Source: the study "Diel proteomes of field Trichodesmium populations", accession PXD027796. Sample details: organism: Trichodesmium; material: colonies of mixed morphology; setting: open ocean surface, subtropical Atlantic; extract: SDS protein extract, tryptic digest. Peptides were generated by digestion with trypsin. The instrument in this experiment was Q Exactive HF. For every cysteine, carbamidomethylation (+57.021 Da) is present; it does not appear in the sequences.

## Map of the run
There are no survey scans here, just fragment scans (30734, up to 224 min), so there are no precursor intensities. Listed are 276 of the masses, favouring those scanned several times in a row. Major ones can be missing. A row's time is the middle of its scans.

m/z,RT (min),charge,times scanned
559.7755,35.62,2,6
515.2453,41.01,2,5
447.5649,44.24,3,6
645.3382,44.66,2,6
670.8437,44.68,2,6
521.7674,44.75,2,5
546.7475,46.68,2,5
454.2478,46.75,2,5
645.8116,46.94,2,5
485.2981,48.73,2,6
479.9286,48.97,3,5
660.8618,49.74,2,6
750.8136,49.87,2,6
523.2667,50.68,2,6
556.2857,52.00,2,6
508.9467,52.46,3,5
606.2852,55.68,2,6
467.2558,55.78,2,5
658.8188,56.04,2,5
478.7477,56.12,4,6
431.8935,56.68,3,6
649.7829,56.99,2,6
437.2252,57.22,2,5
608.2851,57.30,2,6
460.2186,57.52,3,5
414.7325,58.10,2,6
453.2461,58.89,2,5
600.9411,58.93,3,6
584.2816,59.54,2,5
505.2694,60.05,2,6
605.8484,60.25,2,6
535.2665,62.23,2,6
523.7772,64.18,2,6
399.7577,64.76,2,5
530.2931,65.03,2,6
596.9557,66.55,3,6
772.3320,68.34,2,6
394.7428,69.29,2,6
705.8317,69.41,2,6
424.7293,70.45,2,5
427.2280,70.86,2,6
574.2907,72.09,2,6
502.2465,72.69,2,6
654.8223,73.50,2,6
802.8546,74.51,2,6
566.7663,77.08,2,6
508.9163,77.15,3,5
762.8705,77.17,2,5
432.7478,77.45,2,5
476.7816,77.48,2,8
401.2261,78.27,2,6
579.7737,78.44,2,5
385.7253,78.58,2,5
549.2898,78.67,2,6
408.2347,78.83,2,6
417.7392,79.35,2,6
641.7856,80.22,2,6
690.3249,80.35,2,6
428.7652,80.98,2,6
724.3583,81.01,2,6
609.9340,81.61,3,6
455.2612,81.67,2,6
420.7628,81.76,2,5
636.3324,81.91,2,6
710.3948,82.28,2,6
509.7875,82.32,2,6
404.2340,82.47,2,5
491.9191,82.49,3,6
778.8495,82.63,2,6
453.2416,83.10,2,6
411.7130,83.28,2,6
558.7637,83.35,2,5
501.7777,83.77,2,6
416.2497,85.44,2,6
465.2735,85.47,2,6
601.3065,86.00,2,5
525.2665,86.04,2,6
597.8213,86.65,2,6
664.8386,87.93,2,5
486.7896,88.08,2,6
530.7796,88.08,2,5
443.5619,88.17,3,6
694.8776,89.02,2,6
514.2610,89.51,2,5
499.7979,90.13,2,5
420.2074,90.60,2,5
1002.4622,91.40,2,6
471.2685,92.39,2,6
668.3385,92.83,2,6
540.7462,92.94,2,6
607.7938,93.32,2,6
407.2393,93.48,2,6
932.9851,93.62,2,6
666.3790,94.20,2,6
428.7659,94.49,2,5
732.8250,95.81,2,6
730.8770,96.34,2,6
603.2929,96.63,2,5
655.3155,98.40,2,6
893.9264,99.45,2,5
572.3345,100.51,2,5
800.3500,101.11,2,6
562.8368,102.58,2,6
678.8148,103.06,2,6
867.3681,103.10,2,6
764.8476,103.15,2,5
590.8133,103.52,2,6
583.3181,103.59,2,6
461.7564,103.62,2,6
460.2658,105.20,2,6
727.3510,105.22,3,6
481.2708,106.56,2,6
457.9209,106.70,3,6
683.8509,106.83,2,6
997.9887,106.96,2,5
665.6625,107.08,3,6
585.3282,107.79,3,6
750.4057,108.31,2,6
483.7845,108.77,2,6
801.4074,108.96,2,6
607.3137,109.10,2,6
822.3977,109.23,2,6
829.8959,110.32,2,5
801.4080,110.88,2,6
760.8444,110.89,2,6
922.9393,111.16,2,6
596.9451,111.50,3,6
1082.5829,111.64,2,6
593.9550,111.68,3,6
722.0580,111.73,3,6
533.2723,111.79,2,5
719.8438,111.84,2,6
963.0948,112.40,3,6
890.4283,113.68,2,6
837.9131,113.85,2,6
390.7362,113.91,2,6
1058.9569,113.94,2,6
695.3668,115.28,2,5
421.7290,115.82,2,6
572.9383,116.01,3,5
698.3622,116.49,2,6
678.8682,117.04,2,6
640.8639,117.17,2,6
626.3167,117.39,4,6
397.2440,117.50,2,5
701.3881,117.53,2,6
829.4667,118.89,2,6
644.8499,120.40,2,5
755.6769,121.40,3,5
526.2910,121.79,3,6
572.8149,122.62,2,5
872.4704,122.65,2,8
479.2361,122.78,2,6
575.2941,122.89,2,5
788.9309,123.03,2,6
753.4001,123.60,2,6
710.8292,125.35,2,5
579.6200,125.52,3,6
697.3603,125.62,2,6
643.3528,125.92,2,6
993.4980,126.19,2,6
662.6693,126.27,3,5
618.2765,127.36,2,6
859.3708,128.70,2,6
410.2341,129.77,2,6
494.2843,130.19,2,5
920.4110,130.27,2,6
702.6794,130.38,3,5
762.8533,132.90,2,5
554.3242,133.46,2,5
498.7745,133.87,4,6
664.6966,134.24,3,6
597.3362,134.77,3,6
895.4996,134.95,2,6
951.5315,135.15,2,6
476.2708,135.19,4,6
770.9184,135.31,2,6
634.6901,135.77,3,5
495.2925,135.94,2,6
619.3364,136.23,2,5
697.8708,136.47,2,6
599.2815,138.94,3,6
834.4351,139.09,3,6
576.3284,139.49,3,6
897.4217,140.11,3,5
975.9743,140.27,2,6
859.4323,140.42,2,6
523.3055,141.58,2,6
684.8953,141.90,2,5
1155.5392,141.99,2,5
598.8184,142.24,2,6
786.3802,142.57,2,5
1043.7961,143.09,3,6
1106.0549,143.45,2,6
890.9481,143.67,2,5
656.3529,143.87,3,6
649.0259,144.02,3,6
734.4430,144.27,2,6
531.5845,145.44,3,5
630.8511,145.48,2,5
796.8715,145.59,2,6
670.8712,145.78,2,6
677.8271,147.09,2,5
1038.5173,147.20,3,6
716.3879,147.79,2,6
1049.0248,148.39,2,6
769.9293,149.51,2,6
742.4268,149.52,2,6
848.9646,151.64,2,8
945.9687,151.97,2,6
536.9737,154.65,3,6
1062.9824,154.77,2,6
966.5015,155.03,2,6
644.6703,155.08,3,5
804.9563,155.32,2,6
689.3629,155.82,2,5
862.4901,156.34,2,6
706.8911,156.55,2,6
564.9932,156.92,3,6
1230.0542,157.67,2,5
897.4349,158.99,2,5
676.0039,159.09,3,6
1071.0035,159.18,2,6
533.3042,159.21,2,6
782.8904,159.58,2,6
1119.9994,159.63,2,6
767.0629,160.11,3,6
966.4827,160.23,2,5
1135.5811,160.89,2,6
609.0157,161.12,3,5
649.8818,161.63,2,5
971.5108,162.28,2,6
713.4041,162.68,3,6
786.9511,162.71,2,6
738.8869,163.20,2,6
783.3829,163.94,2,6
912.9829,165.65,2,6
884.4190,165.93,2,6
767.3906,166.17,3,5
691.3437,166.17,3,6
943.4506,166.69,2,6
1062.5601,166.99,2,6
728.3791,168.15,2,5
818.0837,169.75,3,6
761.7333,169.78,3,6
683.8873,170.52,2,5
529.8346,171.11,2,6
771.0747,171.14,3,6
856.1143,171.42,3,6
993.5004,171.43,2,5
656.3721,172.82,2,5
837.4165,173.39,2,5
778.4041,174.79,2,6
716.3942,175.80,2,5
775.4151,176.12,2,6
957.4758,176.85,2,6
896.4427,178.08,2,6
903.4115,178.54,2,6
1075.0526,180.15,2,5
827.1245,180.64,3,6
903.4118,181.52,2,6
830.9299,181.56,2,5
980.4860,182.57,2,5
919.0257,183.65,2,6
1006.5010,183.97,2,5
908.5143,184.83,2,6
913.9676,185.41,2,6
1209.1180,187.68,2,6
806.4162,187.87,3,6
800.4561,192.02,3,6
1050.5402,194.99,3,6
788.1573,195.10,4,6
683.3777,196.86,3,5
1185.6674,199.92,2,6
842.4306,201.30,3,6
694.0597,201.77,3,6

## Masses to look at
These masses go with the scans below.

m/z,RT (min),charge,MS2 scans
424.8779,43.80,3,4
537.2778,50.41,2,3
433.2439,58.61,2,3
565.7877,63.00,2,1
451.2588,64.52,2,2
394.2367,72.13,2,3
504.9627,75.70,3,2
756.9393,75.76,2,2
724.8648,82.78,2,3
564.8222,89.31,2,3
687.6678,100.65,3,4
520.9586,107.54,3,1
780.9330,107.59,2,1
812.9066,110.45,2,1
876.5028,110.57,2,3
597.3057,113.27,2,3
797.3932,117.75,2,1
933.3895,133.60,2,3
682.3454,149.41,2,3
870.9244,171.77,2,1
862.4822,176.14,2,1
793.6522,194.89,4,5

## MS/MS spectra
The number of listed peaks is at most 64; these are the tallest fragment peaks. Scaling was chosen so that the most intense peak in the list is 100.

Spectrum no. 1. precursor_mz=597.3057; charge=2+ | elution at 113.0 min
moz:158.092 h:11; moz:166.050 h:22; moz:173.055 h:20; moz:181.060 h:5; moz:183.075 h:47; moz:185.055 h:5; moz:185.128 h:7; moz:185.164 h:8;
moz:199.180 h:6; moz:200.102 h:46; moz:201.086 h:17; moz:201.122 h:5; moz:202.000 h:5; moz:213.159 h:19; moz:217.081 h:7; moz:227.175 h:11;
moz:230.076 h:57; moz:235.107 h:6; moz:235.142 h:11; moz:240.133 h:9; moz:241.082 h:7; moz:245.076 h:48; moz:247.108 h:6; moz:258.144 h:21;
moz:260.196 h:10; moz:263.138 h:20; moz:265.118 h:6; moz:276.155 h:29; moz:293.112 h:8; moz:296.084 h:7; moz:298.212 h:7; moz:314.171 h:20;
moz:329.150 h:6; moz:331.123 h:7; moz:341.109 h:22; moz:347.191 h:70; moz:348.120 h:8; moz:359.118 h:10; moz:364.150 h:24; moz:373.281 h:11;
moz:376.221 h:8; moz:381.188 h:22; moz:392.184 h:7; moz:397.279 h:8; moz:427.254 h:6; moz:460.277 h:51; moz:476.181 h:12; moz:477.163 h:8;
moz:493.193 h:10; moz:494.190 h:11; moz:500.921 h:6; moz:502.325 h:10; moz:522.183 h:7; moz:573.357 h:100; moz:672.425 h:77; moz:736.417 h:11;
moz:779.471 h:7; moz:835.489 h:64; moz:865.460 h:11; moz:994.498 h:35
Leading candidate: GGDEYVLLAEK (99%)
Annotation: y5 (573.357) | y6 (672.425) | y3 (347.191) | y7 (835.489) | b3 (230.076) | y4 (460.277) | int DE (245.076) | int AE-H2O (183.075) | y2 (276.155) | b4-H2O (341.109) | y2-H2O (258.144) | int LAE (314.171) | int YV (263.138) | int GD (173.055) | int VL (213.159) | int AE (201.086) | int LL (227.175) | int YV-CO (235.142) | b4 (359.118) | int VLLA (397.279) | int EY (293.112) | int YVL (376.221) | int VL-CO (185.164) | int LLA (298.212) | int LA (185.128) | b5 (522.183) | a4 (331.123) | int DE-CO (217.081) | int EY-CO (265.118) | int LL-CO (199.180) | int LLAE (427.254)

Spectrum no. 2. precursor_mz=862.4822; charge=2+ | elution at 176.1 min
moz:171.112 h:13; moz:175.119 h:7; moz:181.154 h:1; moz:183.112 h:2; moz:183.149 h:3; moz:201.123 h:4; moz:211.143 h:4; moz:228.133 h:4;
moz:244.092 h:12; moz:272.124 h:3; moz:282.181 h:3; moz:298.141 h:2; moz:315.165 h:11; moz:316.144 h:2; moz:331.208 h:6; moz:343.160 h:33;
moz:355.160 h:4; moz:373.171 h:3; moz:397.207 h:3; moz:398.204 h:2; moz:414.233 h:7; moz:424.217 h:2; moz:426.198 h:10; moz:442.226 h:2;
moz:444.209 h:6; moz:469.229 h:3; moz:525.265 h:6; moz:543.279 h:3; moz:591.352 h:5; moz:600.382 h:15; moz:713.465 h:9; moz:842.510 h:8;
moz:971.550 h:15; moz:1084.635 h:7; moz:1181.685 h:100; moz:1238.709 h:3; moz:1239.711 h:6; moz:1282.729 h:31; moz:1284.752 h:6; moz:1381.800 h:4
Leading candidate: VAGDVTPIEEIGLVGVR (99%)
Annotation: y11 (1181.685) | b4 (343.160) | y12 (1282.729) | y9 (971.550) | y6 (600.382) | b2 (171.112) | int AGD (244.092) | a4 (315.165) | y7 (713.465) | y8 (842.510) | y10 (1084.635) | y1 (175.119) | a5 (414.233) | b6-H2O (525.265) | y3 (331.208) | y11++ (591.352) | int VT (201.123) | b3 (228.133) | int PI (211.143) | y13 (1381.800) | int PI-CO (183.149) | int GDV (272.124) | int PIEE (469.229) | int GDVT (373.171) | b6 (543.279) | b5 (442.226) | b5-H2O (424.217) | int VT-H2O (183.112)

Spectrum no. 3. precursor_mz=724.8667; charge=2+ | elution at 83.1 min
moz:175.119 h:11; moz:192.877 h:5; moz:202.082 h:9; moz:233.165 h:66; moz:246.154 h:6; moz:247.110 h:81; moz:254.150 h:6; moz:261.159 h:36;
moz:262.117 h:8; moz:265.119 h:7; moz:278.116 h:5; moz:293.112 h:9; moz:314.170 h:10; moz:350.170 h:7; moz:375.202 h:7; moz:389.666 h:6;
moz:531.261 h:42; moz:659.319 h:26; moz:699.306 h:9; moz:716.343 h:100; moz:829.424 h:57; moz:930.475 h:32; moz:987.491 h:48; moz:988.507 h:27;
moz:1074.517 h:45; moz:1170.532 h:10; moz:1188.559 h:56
Leading candidate: LFNSGTLGQGNNAR (99%)
Annotation: y7 (716.343) | a2 (233.165) | y8 (829.424) | y12 (1188.559) | y10 (987.491) | y11 (1074.517) | y5 (531.261) | b2 (261.159) | y9 (930.475) | y6 (659.319) | y1 (175.119) | int NS (202.082) | y7-NH3 (699.306) | int FN (262.117) | b3 (375.202) | y2 (246.154)

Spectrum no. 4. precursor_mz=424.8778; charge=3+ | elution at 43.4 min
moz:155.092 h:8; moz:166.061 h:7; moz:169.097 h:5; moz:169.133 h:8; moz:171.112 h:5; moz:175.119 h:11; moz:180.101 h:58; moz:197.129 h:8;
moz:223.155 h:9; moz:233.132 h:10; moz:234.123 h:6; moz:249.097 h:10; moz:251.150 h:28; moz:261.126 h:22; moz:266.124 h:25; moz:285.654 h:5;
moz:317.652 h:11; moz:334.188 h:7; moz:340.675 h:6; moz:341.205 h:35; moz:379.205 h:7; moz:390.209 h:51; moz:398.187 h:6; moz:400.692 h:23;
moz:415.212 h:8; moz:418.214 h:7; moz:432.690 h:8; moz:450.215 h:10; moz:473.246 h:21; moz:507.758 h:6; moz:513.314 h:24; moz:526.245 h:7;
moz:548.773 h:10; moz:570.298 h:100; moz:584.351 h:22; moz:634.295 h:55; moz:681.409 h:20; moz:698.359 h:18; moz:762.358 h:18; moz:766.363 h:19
Leading candidate: IM(+15.99)IHQPM(+15.99)GGTR (65%); IM(+15.99)IHQP(+15.99)MGGTR (10%)
The fragments leave the site open.
Annotation for the first candidate: y6-CH4SO (570.298) | y6 (634.295) | y4 (390.209) | b2 (261.126) | y5-CH4SO (473.246) | y7 (762.358) | y7-CH4SO (698.359) | y1 (175.119) | y6++ (317.652) | a2 (233.132) | y8++ (450.215) | b2-CH4SO (197.129) | int M(+15.99)IHQ (526.245) | y8-CH4SO++ (418.214) | int IHQ (379.205) | int M(+15.99)IH (398.187) | y6-CH4SO++ (285.654)

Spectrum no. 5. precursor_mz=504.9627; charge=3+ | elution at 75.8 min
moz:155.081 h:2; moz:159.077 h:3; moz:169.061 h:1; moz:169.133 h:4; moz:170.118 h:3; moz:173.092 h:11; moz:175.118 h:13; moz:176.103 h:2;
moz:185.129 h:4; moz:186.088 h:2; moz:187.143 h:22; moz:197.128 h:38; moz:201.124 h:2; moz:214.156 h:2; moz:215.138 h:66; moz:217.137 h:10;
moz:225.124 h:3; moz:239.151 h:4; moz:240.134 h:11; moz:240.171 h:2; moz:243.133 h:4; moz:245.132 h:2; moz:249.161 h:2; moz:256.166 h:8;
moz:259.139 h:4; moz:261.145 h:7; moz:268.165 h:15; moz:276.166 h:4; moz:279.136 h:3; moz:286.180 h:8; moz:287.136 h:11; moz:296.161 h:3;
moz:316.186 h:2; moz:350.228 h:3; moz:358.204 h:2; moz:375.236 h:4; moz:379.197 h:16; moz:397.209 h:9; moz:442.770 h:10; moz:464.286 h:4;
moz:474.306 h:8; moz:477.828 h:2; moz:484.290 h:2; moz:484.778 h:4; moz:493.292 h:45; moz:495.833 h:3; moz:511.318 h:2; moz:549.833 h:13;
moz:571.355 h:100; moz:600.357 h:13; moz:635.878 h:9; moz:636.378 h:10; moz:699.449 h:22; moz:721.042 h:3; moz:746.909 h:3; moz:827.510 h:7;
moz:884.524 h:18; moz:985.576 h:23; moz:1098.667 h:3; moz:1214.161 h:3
Leading candidate: EIATITGQKPVVTR (90%); ELATITGQKPVVTR (10%)
Leucine and isoleucine cannot be told apart here.
Annotation for the first candidate: y5 (571.355) | a2 (215.138) | y9++ (493.292) | int PV (197.128) | y9 (985.576) | y6 (699.449) | y8 (884.524) | y11++ (600.357) | y1 (175.118) | y10++ (549.833) | int TGQ (287.136) | int AT (173.092) | y12++ M+1 (636.378) | y8++ (442.770) | b4-H2O (397.209) | y12++ (635.878) | y5++ (286.180) | y4 (474.306) | y7 (827.510) | y3 (375.236) | int PV-CO (169.133) | int IA (185.129) | y9-NH3++ (484.778) | b2 (243.133) | y2 (276.166) | y2-NH3 (259.139) | b3-H2O (296.161) | int TG (159.077) | y6++ (350.228) | y10 (1098.667) | b2-H2O (225.124) | int GQ (186.088) | y9-H2O++ (484.290) | int AT-H2O (155.081) | int TIT (316.186) | y3-NH3 (358.204) | int VT (201.124)

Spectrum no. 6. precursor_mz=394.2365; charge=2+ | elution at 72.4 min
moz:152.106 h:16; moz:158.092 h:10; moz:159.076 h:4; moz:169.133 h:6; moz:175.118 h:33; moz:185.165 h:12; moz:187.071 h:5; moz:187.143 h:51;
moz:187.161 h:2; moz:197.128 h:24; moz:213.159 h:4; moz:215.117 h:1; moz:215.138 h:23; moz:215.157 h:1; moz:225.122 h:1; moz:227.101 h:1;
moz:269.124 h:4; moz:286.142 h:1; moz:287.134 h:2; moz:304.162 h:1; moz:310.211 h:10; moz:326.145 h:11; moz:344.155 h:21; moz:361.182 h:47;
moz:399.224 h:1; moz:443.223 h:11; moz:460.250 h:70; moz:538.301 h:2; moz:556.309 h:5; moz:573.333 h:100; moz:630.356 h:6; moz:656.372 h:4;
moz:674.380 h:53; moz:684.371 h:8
Leading candidate: LTLVGER (98%)
Annotation: y5 (573.333) | y4 (460.250) | y6 (674.380) | a2 (187.143) | y3 (361.182) | y1 (175.118) | b2-H2O (197.128) | b2 (215.138) | y3-NH3 (344.155) | int LV-CO (185.165) | y4-NH3 (443.223) | b3-H2O (310.211) | y1-NH3 (158.092) | int GE (187.071) | y5-NH3 (556.309) | int LV (213.159) | y6-H2O (656.372) | int GE-CO (159.076) | y2-NH3 (287.134) | y2 (304.162) | int LVGE (399.224)

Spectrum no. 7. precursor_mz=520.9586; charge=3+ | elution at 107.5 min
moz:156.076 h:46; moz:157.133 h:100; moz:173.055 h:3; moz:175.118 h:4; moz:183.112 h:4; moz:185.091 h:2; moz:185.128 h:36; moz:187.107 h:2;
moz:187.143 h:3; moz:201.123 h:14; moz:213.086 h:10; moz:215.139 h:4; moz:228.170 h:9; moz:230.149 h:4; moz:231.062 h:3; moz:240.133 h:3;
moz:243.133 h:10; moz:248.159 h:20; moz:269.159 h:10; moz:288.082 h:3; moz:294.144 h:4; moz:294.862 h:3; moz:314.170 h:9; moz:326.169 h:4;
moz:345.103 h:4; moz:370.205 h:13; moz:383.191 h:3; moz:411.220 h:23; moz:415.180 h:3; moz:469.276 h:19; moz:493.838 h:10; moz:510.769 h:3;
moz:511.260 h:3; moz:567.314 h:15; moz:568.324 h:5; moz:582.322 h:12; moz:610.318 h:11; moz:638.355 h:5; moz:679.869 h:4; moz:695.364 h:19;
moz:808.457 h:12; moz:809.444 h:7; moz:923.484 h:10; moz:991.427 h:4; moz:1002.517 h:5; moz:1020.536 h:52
Leading candidate: ALEVKPDLGAGVYTK (99%)
Annotation: a2 (157.133) | y10 (1020.536) | b2 (185.128) | y3 (411.220) | y2 (248.159) | y7 (695.364) | y5 (567.314) | y8 (808.457) | y9 (923.484) | int LE (243.133) | int PD (213.086) | int VK (228.170) | b3 (314.170) | y6 (638.355) | y10-H2O (1002.517) | y2-H2O (230.149) | y13-H2O++ (679.869) | int PDL (326.169) | int LE-CO (215.139) | y10++ (510.769) | int PDLG (383.191) | int PD-CO (185.091)

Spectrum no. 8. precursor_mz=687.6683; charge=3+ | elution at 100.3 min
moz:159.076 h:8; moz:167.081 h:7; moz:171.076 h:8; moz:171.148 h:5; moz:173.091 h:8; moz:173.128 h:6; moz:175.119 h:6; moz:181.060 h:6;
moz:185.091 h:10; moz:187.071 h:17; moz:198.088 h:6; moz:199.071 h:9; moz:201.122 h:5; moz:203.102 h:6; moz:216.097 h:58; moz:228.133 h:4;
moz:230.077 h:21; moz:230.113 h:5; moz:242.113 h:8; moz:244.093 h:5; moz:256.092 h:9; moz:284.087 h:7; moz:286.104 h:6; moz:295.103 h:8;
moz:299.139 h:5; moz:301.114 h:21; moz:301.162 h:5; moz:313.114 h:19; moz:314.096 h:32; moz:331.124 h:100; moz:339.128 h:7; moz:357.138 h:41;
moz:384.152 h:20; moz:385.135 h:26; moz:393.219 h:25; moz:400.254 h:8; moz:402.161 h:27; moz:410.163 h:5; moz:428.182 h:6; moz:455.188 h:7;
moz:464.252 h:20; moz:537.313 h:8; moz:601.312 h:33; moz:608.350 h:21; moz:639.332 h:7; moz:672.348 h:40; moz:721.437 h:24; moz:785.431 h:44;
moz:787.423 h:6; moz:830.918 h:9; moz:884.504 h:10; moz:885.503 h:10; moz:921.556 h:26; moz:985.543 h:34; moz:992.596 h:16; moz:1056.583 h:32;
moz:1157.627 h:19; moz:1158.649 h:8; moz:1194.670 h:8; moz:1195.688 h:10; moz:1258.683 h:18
Leading candidate: TNDAAGDGTTTATVLAHAM(+15.99)VK (99%)
Annotation: b3 (331.124) | b2 (216.097) | y7 (785.431) | y6 (672.348) | y9 (985.543) | y5 (601.312) | b3-NH3 (314.096) | y10 (1056.583) | b4 (402.161) | b4-NH3 (385.135) | y3 (393.219) | y7-CH4SO (721.437) | int ND (230.077) | y6-CH4SO (608.350) | int NDA (301.114) | y4 (464.252) | b4-H2O (384.152) | y11 (1157.627) | b3-H2O (313.114) | y12 (1258.683) | int DA (187.071) | y8 M+1 (885.503) | y8 (884.504) | int TT-H2O (185.091) | b2-NH3 (199.071) | y5-CH4SO (537.313) | int TA (173.091) | y4-CH4SO (400.254) | int GT (159.076) | b5-H2O (455.188) | int TT (203.102) | int TV-CO (173.128) | b2-H2O (198.088) | y5++ (301.162) | int AGD (244.093) | int TV (201.122)

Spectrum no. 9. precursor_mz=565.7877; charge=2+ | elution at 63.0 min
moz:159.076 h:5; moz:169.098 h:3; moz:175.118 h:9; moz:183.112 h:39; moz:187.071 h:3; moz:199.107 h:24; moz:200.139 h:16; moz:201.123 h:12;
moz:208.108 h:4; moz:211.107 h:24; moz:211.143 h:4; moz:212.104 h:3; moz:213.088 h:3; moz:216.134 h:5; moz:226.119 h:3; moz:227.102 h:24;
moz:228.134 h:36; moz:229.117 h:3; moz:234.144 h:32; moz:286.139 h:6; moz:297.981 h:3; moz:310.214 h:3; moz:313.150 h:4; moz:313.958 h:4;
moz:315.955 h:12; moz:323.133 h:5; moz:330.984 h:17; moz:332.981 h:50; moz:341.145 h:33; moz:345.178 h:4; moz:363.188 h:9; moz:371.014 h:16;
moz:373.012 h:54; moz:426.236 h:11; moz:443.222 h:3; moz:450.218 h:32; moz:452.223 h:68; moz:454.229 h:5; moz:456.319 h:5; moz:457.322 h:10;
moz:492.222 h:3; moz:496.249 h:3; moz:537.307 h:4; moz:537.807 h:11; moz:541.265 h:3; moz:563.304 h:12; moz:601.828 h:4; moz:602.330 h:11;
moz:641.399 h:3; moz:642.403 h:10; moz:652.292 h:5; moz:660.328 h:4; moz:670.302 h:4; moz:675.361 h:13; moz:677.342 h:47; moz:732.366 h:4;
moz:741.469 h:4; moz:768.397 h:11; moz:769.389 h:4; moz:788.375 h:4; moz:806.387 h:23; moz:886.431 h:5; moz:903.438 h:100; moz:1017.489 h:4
Leading candidate: INPENLSESK (99%)
Annotation: y8 (903.438) | y8++ (452.223) | y6 (677.342) | int LS-H2O (183.112) | b2 (228.134) | int NPE (341.145) | y2 (234.144) | y4 (450.218) | int PE (227.102) | int PE-CO (199.107) | b2-NH3 (211.107) | y7 (806.387) | a2 (200.139) | y5 (563.304) | int LS (201.123) | a4 (426.236) | y3 (363.188) | y2-H2O (216.134) | int NPE-H2O (323.133) | b4 (454.229) | int PENLSE (670.302) | y7-H2O (788.375) | y9 (1017.489) | y3-H2O (345.178) | y8-H2O++ (443.222) | int NP (212.104)

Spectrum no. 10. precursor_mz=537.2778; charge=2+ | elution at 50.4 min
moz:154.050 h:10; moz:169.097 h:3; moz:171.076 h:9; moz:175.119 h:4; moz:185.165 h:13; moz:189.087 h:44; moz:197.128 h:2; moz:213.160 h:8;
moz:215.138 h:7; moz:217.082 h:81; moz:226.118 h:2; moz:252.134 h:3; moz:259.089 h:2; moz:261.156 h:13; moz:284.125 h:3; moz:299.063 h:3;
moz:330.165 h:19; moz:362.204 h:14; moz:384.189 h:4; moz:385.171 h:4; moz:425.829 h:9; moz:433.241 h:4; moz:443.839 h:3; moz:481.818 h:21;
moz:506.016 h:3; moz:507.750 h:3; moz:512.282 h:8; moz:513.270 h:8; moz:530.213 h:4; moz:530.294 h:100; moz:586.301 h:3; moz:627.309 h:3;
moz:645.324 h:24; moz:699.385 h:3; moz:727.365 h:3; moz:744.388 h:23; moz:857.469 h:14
Leading candidate: SEIVDPATNK (99%)
Annotation: y5 (530.294) | b2 (217.082) | a2 (189.087) | y6 (645.324) | y7 (744.388) | b3 (330.165) | y3 (362.204) | y8 (857.469) | int IV-CO (185.165) | y2 (261.156) | y5-H2O (512.282) | int IV (213.160) | y5-NH3 (513.270) | int DPAT (385.171) | int PATN (384.189) | y4 (433.241) | y6-H2O (627.309) | int PA (169.097) | y7-NH3 (727.365) | int DPA (284.125)

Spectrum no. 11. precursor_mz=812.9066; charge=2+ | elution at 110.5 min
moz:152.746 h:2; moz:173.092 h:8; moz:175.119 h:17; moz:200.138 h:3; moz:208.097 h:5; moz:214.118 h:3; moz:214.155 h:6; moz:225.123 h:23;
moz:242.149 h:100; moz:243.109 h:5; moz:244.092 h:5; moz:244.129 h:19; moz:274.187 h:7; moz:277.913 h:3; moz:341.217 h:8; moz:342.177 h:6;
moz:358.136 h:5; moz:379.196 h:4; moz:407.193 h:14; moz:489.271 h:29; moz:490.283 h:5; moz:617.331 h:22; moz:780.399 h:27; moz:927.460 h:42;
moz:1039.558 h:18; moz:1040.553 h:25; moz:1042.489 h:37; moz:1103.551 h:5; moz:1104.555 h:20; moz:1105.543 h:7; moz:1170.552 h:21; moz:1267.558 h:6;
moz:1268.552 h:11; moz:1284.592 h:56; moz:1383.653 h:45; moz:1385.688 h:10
Leading candidate: IQVNQDFYQSQVR (99%)
Annotation: b2 (242.149) | y10 (1284.592) | y11 (1383.653) | y7 (927.460) | y8 (1042.489) | y4 (489.271) | y6 (780.399) | b2-NH3 (225.123) | y5 (617.331) | y9 (1170.552) | y1 (175.119) | b3 (341.217) | y2 (274.187) | int QVN (342.177) | a2 (214.155) | y10-NH3 (1267.558) | int NQ (243.109) | int QD (244.092) | int NQD (358.136) | int VN (214.118)

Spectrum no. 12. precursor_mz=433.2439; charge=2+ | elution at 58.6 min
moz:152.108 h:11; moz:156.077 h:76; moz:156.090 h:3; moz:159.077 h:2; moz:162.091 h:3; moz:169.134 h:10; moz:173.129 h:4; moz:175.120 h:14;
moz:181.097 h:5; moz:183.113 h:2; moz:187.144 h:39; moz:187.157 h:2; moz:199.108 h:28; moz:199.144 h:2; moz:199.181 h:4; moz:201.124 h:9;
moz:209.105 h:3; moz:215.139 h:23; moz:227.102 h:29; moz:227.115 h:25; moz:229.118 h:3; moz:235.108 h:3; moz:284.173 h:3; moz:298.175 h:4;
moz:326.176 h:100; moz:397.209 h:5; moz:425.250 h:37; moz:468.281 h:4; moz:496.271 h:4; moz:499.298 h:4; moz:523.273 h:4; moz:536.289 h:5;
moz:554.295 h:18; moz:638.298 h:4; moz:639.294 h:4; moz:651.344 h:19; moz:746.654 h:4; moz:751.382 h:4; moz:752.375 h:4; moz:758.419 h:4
Leading candidate: LTPEVVAH (99%)
Annotation: y3 (326.176) | y1 (156.077) | a2 (187.144) | y4 (425.250) | int PE (227.102) | int TP (199.108) | y2 (227.115) | b2 (215.139) | y6 (651.344) | y5 (554.295) | int EV-CO (201.124) | y5-H2O (536.289) | int TP-H2O (181.097) | y2-H2O (209.105) | int EV (229.118) | int VV (199.144)

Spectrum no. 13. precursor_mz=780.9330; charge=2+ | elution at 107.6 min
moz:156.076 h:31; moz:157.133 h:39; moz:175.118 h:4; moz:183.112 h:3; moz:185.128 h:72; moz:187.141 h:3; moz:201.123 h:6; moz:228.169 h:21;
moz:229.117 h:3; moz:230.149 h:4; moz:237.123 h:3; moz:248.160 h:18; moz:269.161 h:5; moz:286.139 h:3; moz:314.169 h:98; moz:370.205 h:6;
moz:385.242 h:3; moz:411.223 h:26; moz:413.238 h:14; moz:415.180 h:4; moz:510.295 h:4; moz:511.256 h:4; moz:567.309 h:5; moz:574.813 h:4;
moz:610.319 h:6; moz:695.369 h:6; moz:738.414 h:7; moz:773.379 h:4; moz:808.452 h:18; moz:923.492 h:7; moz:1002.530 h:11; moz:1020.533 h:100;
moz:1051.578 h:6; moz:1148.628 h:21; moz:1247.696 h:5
The same neutral mass as scan 7, in a different charge state and at about the same time. Shared peaks include that scan's b2, b3, y2, y3, y5, y7, y8 and y10.
Leading candidate: ALEVKPDLGAGVYTK (99%)
Annotation: y10 (1020.533) | b3 (314.169) | b2 (185.128) | a2 (157.133) | y3 (411.223) | y11 (1148.628) | int VK (228.169) | y2 (248.160) | y8 (808.452) | b4 (413.238) | y10-H2O (1002.530) | y7 (695.369) | int EV-CO (201.123) | b11 (1051.578) | y5 (567.309) | y12 (1247.696) | y2-H2O (230.149) | y11++ (574.813) | y4 (510.295) | a4 (385.242) | int EV (229.117) | int DLG (286.139)

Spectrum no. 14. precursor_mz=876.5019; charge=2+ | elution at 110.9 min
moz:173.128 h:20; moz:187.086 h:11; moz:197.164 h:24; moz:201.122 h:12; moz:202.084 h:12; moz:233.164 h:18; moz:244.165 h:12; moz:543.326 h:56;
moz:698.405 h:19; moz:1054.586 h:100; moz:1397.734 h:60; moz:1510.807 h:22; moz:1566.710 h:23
Leading candidate: KIIGATNPLTAEPGTIR (85%); KIIGATNPLSAE(+14.02)PGTIR (5%)
Different peptides fit this precursor.
Annotation for the first candidate: y10 (1054.586) | y14 (1397.734) | y5 (543.326) | y15 (1510.807)

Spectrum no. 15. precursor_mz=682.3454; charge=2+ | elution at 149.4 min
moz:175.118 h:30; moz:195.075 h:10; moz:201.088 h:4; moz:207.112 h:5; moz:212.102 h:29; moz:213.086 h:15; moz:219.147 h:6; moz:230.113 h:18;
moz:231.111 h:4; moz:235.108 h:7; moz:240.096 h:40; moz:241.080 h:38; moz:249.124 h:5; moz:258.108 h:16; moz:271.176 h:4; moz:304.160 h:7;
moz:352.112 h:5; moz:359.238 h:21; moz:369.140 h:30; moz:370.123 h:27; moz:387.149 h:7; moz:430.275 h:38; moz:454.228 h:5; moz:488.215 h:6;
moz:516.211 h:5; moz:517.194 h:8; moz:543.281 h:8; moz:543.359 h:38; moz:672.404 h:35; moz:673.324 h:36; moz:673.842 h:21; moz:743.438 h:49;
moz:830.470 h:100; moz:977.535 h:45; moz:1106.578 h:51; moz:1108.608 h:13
Leading candidate: QEEFSAELAALR (99%)
Annotation: y8 (830.470) | y10 (1106.578) | y7 (743.438) | y9 (977.535) | b2-H2O (240.096) | y5 (543.359) | b2-NH3 (241.080) | y4 (430.275) | y6 (672.404) | b3-H2O (369.140) | y1 (175.118) | b3-NH3 (370.123) | y3 (359.238) | a2 (230.113) | b2 (258.108) | b4-NH3 (517.194) | int FS (235.108) | b3 (387.149) | int FS-CO (207.112) | b4-H2O (516.211) | y2-NH3 (271.176) | int AE (201.088)

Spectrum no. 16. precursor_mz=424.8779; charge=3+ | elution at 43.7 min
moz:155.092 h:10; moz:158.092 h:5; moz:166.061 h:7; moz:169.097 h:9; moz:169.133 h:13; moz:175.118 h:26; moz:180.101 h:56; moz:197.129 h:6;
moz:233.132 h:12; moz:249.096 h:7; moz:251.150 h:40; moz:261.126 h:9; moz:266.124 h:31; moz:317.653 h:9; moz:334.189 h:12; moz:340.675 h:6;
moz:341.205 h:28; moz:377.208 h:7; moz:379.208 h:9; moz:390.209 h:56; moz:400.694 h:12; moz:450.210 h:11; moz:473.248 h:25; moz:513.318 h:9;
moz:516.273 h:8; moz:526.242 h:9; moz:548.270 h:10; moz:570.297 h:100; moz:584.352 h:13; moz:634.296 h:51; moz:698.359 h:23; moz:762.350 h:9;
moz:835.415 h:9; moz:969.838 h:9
Leading candidate: IM(+15.99)IHQPM(+15.99)GGTR (65%); IM(+15.99)IHQP(+15.99)MGGTR (10%)
The fragments leave the site open.
Annotation for the first candidate: y6-CH4SO (570.297) | y4 (390.209) | y6 (634.296) | y1 (175.118) | y5-CH4SO (473.248) | y7-CH4SO (698.359) | a2 (233.132) | y8++ (450.210) | b2 (261.126) | int IHQ (379.208) | int M(+15.99)IHQ (526.242) | y7 (762.350) | y6++ (317.653) | y8-CH4SO (835.415) | b2-CH4SO (197.129) | y1-NH3 (158.092)

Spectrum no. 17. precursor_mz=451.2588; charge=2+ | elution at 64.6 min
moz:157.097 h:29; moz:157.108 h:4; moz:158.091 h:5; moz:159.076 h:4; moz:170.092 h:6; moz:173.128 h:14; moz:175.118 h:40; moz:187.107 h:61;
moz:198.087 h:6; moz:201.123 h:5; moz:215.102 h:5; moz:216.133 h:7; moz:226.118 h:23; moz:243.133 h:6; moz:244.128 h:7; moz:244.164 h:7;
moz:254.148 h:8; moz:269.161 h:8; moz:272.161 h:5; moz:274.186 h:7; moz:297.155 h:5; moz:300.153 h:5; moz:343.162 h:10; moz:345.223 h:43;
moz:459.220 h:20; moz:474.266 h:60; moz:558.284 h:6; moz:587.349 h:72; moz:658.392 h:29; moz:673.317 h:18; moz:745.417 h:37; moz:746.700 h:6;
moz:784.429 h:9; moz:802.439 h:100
Leading candidate: VGSALEAVR (99%)
Annotation: y8 (802.439) | y5 (587.349) | y4 (474.266) | y3 (345.223) | y1 (175.118) | y7 (745.417) | y6 (658.392) | b2 (157.097) | b3-H2O (226.118) | y8-H2O (784.429) | int SAL-H2O (254.148) | y2 (274.186) | a3 (216.133) | b3 (244.128) | int LE (243.133) | int SAL (272.161) | b4-H2O (297.155) | int EAV (300.153) | y1-NH3 (158.091) | y1-H2O (157.108) | int SA (159.076)

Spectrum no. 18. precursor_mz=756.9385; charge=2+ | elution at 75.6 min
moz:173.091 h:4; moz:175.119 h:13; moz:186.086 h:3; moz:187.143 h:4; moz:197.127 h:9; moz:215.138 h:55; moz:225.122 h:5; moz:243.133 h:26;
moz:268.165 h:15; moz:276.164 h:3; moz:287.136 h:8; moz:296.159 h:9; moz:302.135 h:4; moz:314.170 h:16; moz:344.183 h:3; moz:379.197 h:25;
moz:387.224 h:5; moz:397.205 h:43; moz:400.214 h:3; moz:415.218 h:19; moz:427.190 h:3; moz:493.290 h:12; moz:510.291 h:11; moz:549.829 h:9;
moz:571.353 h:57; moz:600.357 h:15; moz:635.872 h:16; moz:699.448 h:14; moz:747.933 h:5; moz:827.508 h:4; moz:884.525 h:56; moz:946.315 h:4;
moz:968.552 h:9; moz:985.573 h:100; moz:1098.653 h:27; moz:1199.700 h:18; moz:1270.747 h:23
Same neutral mass as scan 5, at another charge and at about the same time. Shared peaks include that scan's y7, y8, y9, y9++, y10, y10++, y11++ and y12++.
Leading candidate: EIATITGQKPVVTR (90%); ELATITGQKPVVTR (10%)
Leucine and isoleucine cannot be told apart here.
Annotation for the first candidate: y9 (985.573) | y5 (571.353) | y8 (884.525) | a2 (215.138) | b4-H2O (397.205) | y10 (1098.653) | b2 (243.133) | y12 (1270.747) | b4 (415.218) | y11 (1199.700) | y12++ (635.872) | b3 (314.170) | y11++ (600.357) | y6 (699.448) | y1 (175.119) | y9++ (493.290) | b5-H2O (510.291) | b3-H2O (296.159) | y9-NH3 (968.552) | int PV (197.127) | y10++ (549.829) | b2-H2O (225.122) | a4 (387.224) | p-H2O++ (747.933) | y7 (827.508) | int AT (173.091) | y2 (276.164) | int ITGQ (400.214) | int GQ (186.086)

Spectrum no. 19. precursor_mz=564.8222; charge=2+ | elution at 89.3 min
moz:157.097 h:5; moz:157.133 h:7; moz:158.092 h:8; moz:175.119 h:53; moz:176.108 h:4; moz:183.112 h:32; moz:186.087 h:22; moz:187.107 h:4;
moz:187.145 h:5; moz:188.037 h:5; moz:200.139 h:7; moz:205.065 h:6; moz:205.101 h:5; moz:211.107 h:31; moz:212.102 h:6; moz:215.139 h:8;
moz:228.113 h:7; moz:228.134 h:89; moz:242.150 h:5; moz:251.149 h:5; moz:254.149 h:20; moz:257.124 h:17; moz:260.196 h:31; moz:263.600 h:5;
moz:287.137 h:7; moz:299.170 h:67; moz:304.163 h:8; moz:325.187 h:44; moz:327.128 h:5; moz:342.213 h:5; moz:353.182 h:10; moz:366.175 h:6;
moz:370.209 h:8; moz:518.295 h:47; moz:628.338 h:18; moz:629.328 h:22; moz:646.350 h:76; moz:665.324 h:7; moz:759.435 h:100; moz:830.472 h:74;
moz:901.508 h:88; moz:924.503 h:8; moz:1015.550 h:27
Leading candidate: LNAAIQTIER (99%)
Annotation: y6 (759.435) | b2 (228.134) | y8 (901.508) | y5 (646.350) | y7 (830.472) | b3 (299.170) | y1 (175.119) | y4 (518.295) | b2-NH3 (211.107) | y9 (1015.550) | y5-NH3 (629.328) | int NA (186.087) | y5-H2O (628.338) | int NAA (257.124) | b4-NH3 (353.182) | y1-NH3 (158.092) | int TI (215.139) | b4 (370.209) | y2 (304.163) | a2 (200.139) | y2-NH3 (287.137) | a4 (342.213) | int IQ (242.150) | int TI-CO (187.145)

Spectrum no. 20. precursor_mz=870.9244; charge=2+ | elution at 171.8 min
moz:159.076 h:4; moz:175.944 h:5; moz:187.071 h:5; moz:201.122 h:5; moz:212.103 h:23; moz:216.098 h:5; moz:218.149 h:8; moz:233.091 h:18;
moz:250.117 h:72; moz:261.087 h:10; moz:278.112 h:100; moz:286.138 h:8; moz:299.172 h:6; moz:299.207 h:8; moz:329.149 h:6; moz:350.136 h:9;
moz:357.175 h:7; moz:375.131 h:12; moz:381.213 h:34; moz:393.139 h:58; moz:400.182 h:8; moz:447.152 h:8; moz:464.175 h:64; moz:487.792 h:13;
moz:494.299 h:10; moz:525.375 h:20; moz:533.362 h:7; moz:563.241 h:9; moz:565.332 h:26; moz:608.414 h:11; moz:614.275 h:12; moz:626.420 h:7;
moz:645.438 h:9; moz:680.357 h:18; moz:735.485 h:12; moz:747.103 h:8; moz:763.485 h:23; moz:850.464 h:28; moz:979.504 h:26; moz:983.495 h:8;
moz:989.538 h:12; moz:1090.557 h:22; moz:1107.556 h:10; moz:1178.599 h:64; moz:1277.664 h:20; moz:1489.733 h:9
Leading candidate: NYDAVAQEAVDAIYAK (99%)
Annotation: b2 (278.112) | a2 (250.117) | b4 (464.175) | y11 (1178.599) | b3 (393.139) | y3 (381.213) | y8 (850.464) | y9 (979.504) | y5 (565.332) | y12 (1277.664) | y6 (680.357) | b3-H2O (375.131) | b2-NH3 (261.087) | y10 (1107.556) | y4 (494.299) | b5 (563.241) | b4-NH3 (447.152) | y2 (218.149) | int DAV (286.138) | int AQEA (400.182) | int DAVA (357.175) | int VAQ (299.172) | int DA (187.071) | y2-NH3 (201.122) | int DA-CO (159.076)

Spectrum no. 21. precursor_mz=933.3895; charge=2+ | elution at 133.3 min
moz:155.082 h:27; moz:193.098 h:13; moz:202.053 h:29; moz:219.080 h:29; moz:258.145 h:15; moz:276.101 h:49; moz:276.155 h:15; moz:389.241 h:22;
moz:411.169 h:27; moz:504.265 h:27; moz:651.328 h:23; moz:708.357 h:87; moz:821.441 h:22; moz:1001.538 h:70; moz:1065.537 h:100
Leading candidate: AM(+15.99)GYDSCPM(+15.99)IGFDIEK (99%)
Annotation: y9 (1065.537) | y6 (708.357) | y9-CH4SO (1001.538) | b3 (276.101) | b2 (219.080) | y4 (504.265) | b2-CH4SO (155.082) | y5 (651.328) | y7 (821.441) | y3 (389.241) | y2 (276.155) | y2-H2O (258.145)

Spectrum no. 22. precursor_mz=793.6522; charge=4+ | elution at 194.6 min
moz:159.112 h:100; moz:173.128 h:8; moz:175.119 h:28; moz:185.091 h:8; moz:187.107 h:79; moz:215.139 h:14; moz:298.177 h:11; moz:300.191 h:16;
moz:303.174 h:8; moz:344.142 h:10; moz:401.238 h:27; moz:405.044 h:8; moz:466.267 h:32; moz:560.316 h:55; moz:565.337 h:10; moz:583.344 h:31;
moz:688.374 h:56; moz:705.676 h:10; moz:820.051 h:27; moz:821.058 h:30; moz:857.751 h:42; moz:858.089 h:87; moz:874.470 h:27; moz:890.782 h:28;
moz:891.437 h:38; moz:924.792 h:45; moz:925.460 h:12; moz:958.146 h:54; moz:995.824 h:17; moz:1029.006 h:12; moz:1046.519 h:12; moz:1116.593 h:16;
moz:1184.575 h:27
Leading candidate: unassigned

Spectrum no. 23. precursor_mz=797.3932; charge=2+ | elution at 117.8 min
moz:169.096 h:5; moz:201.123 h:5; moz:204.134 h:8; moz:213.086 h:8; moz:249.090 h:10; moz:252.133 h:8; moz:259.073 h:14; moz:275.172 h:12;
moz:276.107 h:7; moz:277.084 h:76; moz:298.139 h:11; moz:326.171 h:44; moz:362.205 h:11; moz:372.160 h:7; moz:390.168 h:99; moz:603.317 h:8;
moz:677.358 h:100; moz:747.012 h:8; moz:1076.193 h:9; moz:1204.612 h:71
Leading candidate: M(+15.99)EIPETTVPAFSAGK (90%)
Annotation: y7 (677.358) | b3 (390.168) | b2 (277.084) | y12 (1204.612) | b3-CH4SO (326.171) | b2-H2O (259.073) | y3 (275.172) | y4 (362.205) | a2 (249.090) | b2-CH4SO (213.086) | y2 (204.134) | b3-H2O (372.160) | int TV (201.123) | int PA (169.096)

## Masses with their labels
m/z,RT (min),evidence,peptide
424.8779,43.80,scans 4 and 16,IM(+15.99)IHQPM(+15.99)GGTR (uncertain)
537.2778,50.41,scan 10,SEIVDPATNK
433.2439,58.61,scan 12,LTPEVVAH
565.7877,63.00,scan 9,INPENLSESK
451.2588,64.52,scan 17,VGSALEAVR
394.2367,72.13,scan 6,LTLVGER
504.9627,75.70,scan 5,EIATITGQKPVVTR
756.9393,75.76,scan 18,EIATITGQKPVVTR
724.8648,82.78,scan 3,LFNSGTLGQGNNAR
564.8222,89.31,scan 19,LNAAIQTIER
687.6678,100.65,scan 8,TNDAAGDGTTTATVLAHAM(+15.99)VK
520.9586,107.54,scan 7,ALEVKPDLGAGVYTK
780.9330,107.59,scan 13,ALEVKPDLGAGVYTK
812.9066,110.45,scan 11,IQVNQDFYQSQVR
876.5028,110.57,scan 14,KIIGATNPLTAEPGTIR
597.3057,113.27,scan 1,GGDEYVLLAEK
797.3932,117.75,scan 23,M(+15.99)EIPETTVPAFSAGK
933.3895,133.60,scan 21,AM(+15.99)GYDSCPM(+15.99)IGFDIEK
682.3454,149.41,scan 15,QEEFSAELAALR
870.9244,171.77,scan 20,NYDAVAQEAVDAIYAK
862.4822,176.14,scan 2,VAGDVTPIEEIGLVGVR
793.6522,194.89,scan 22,not assigned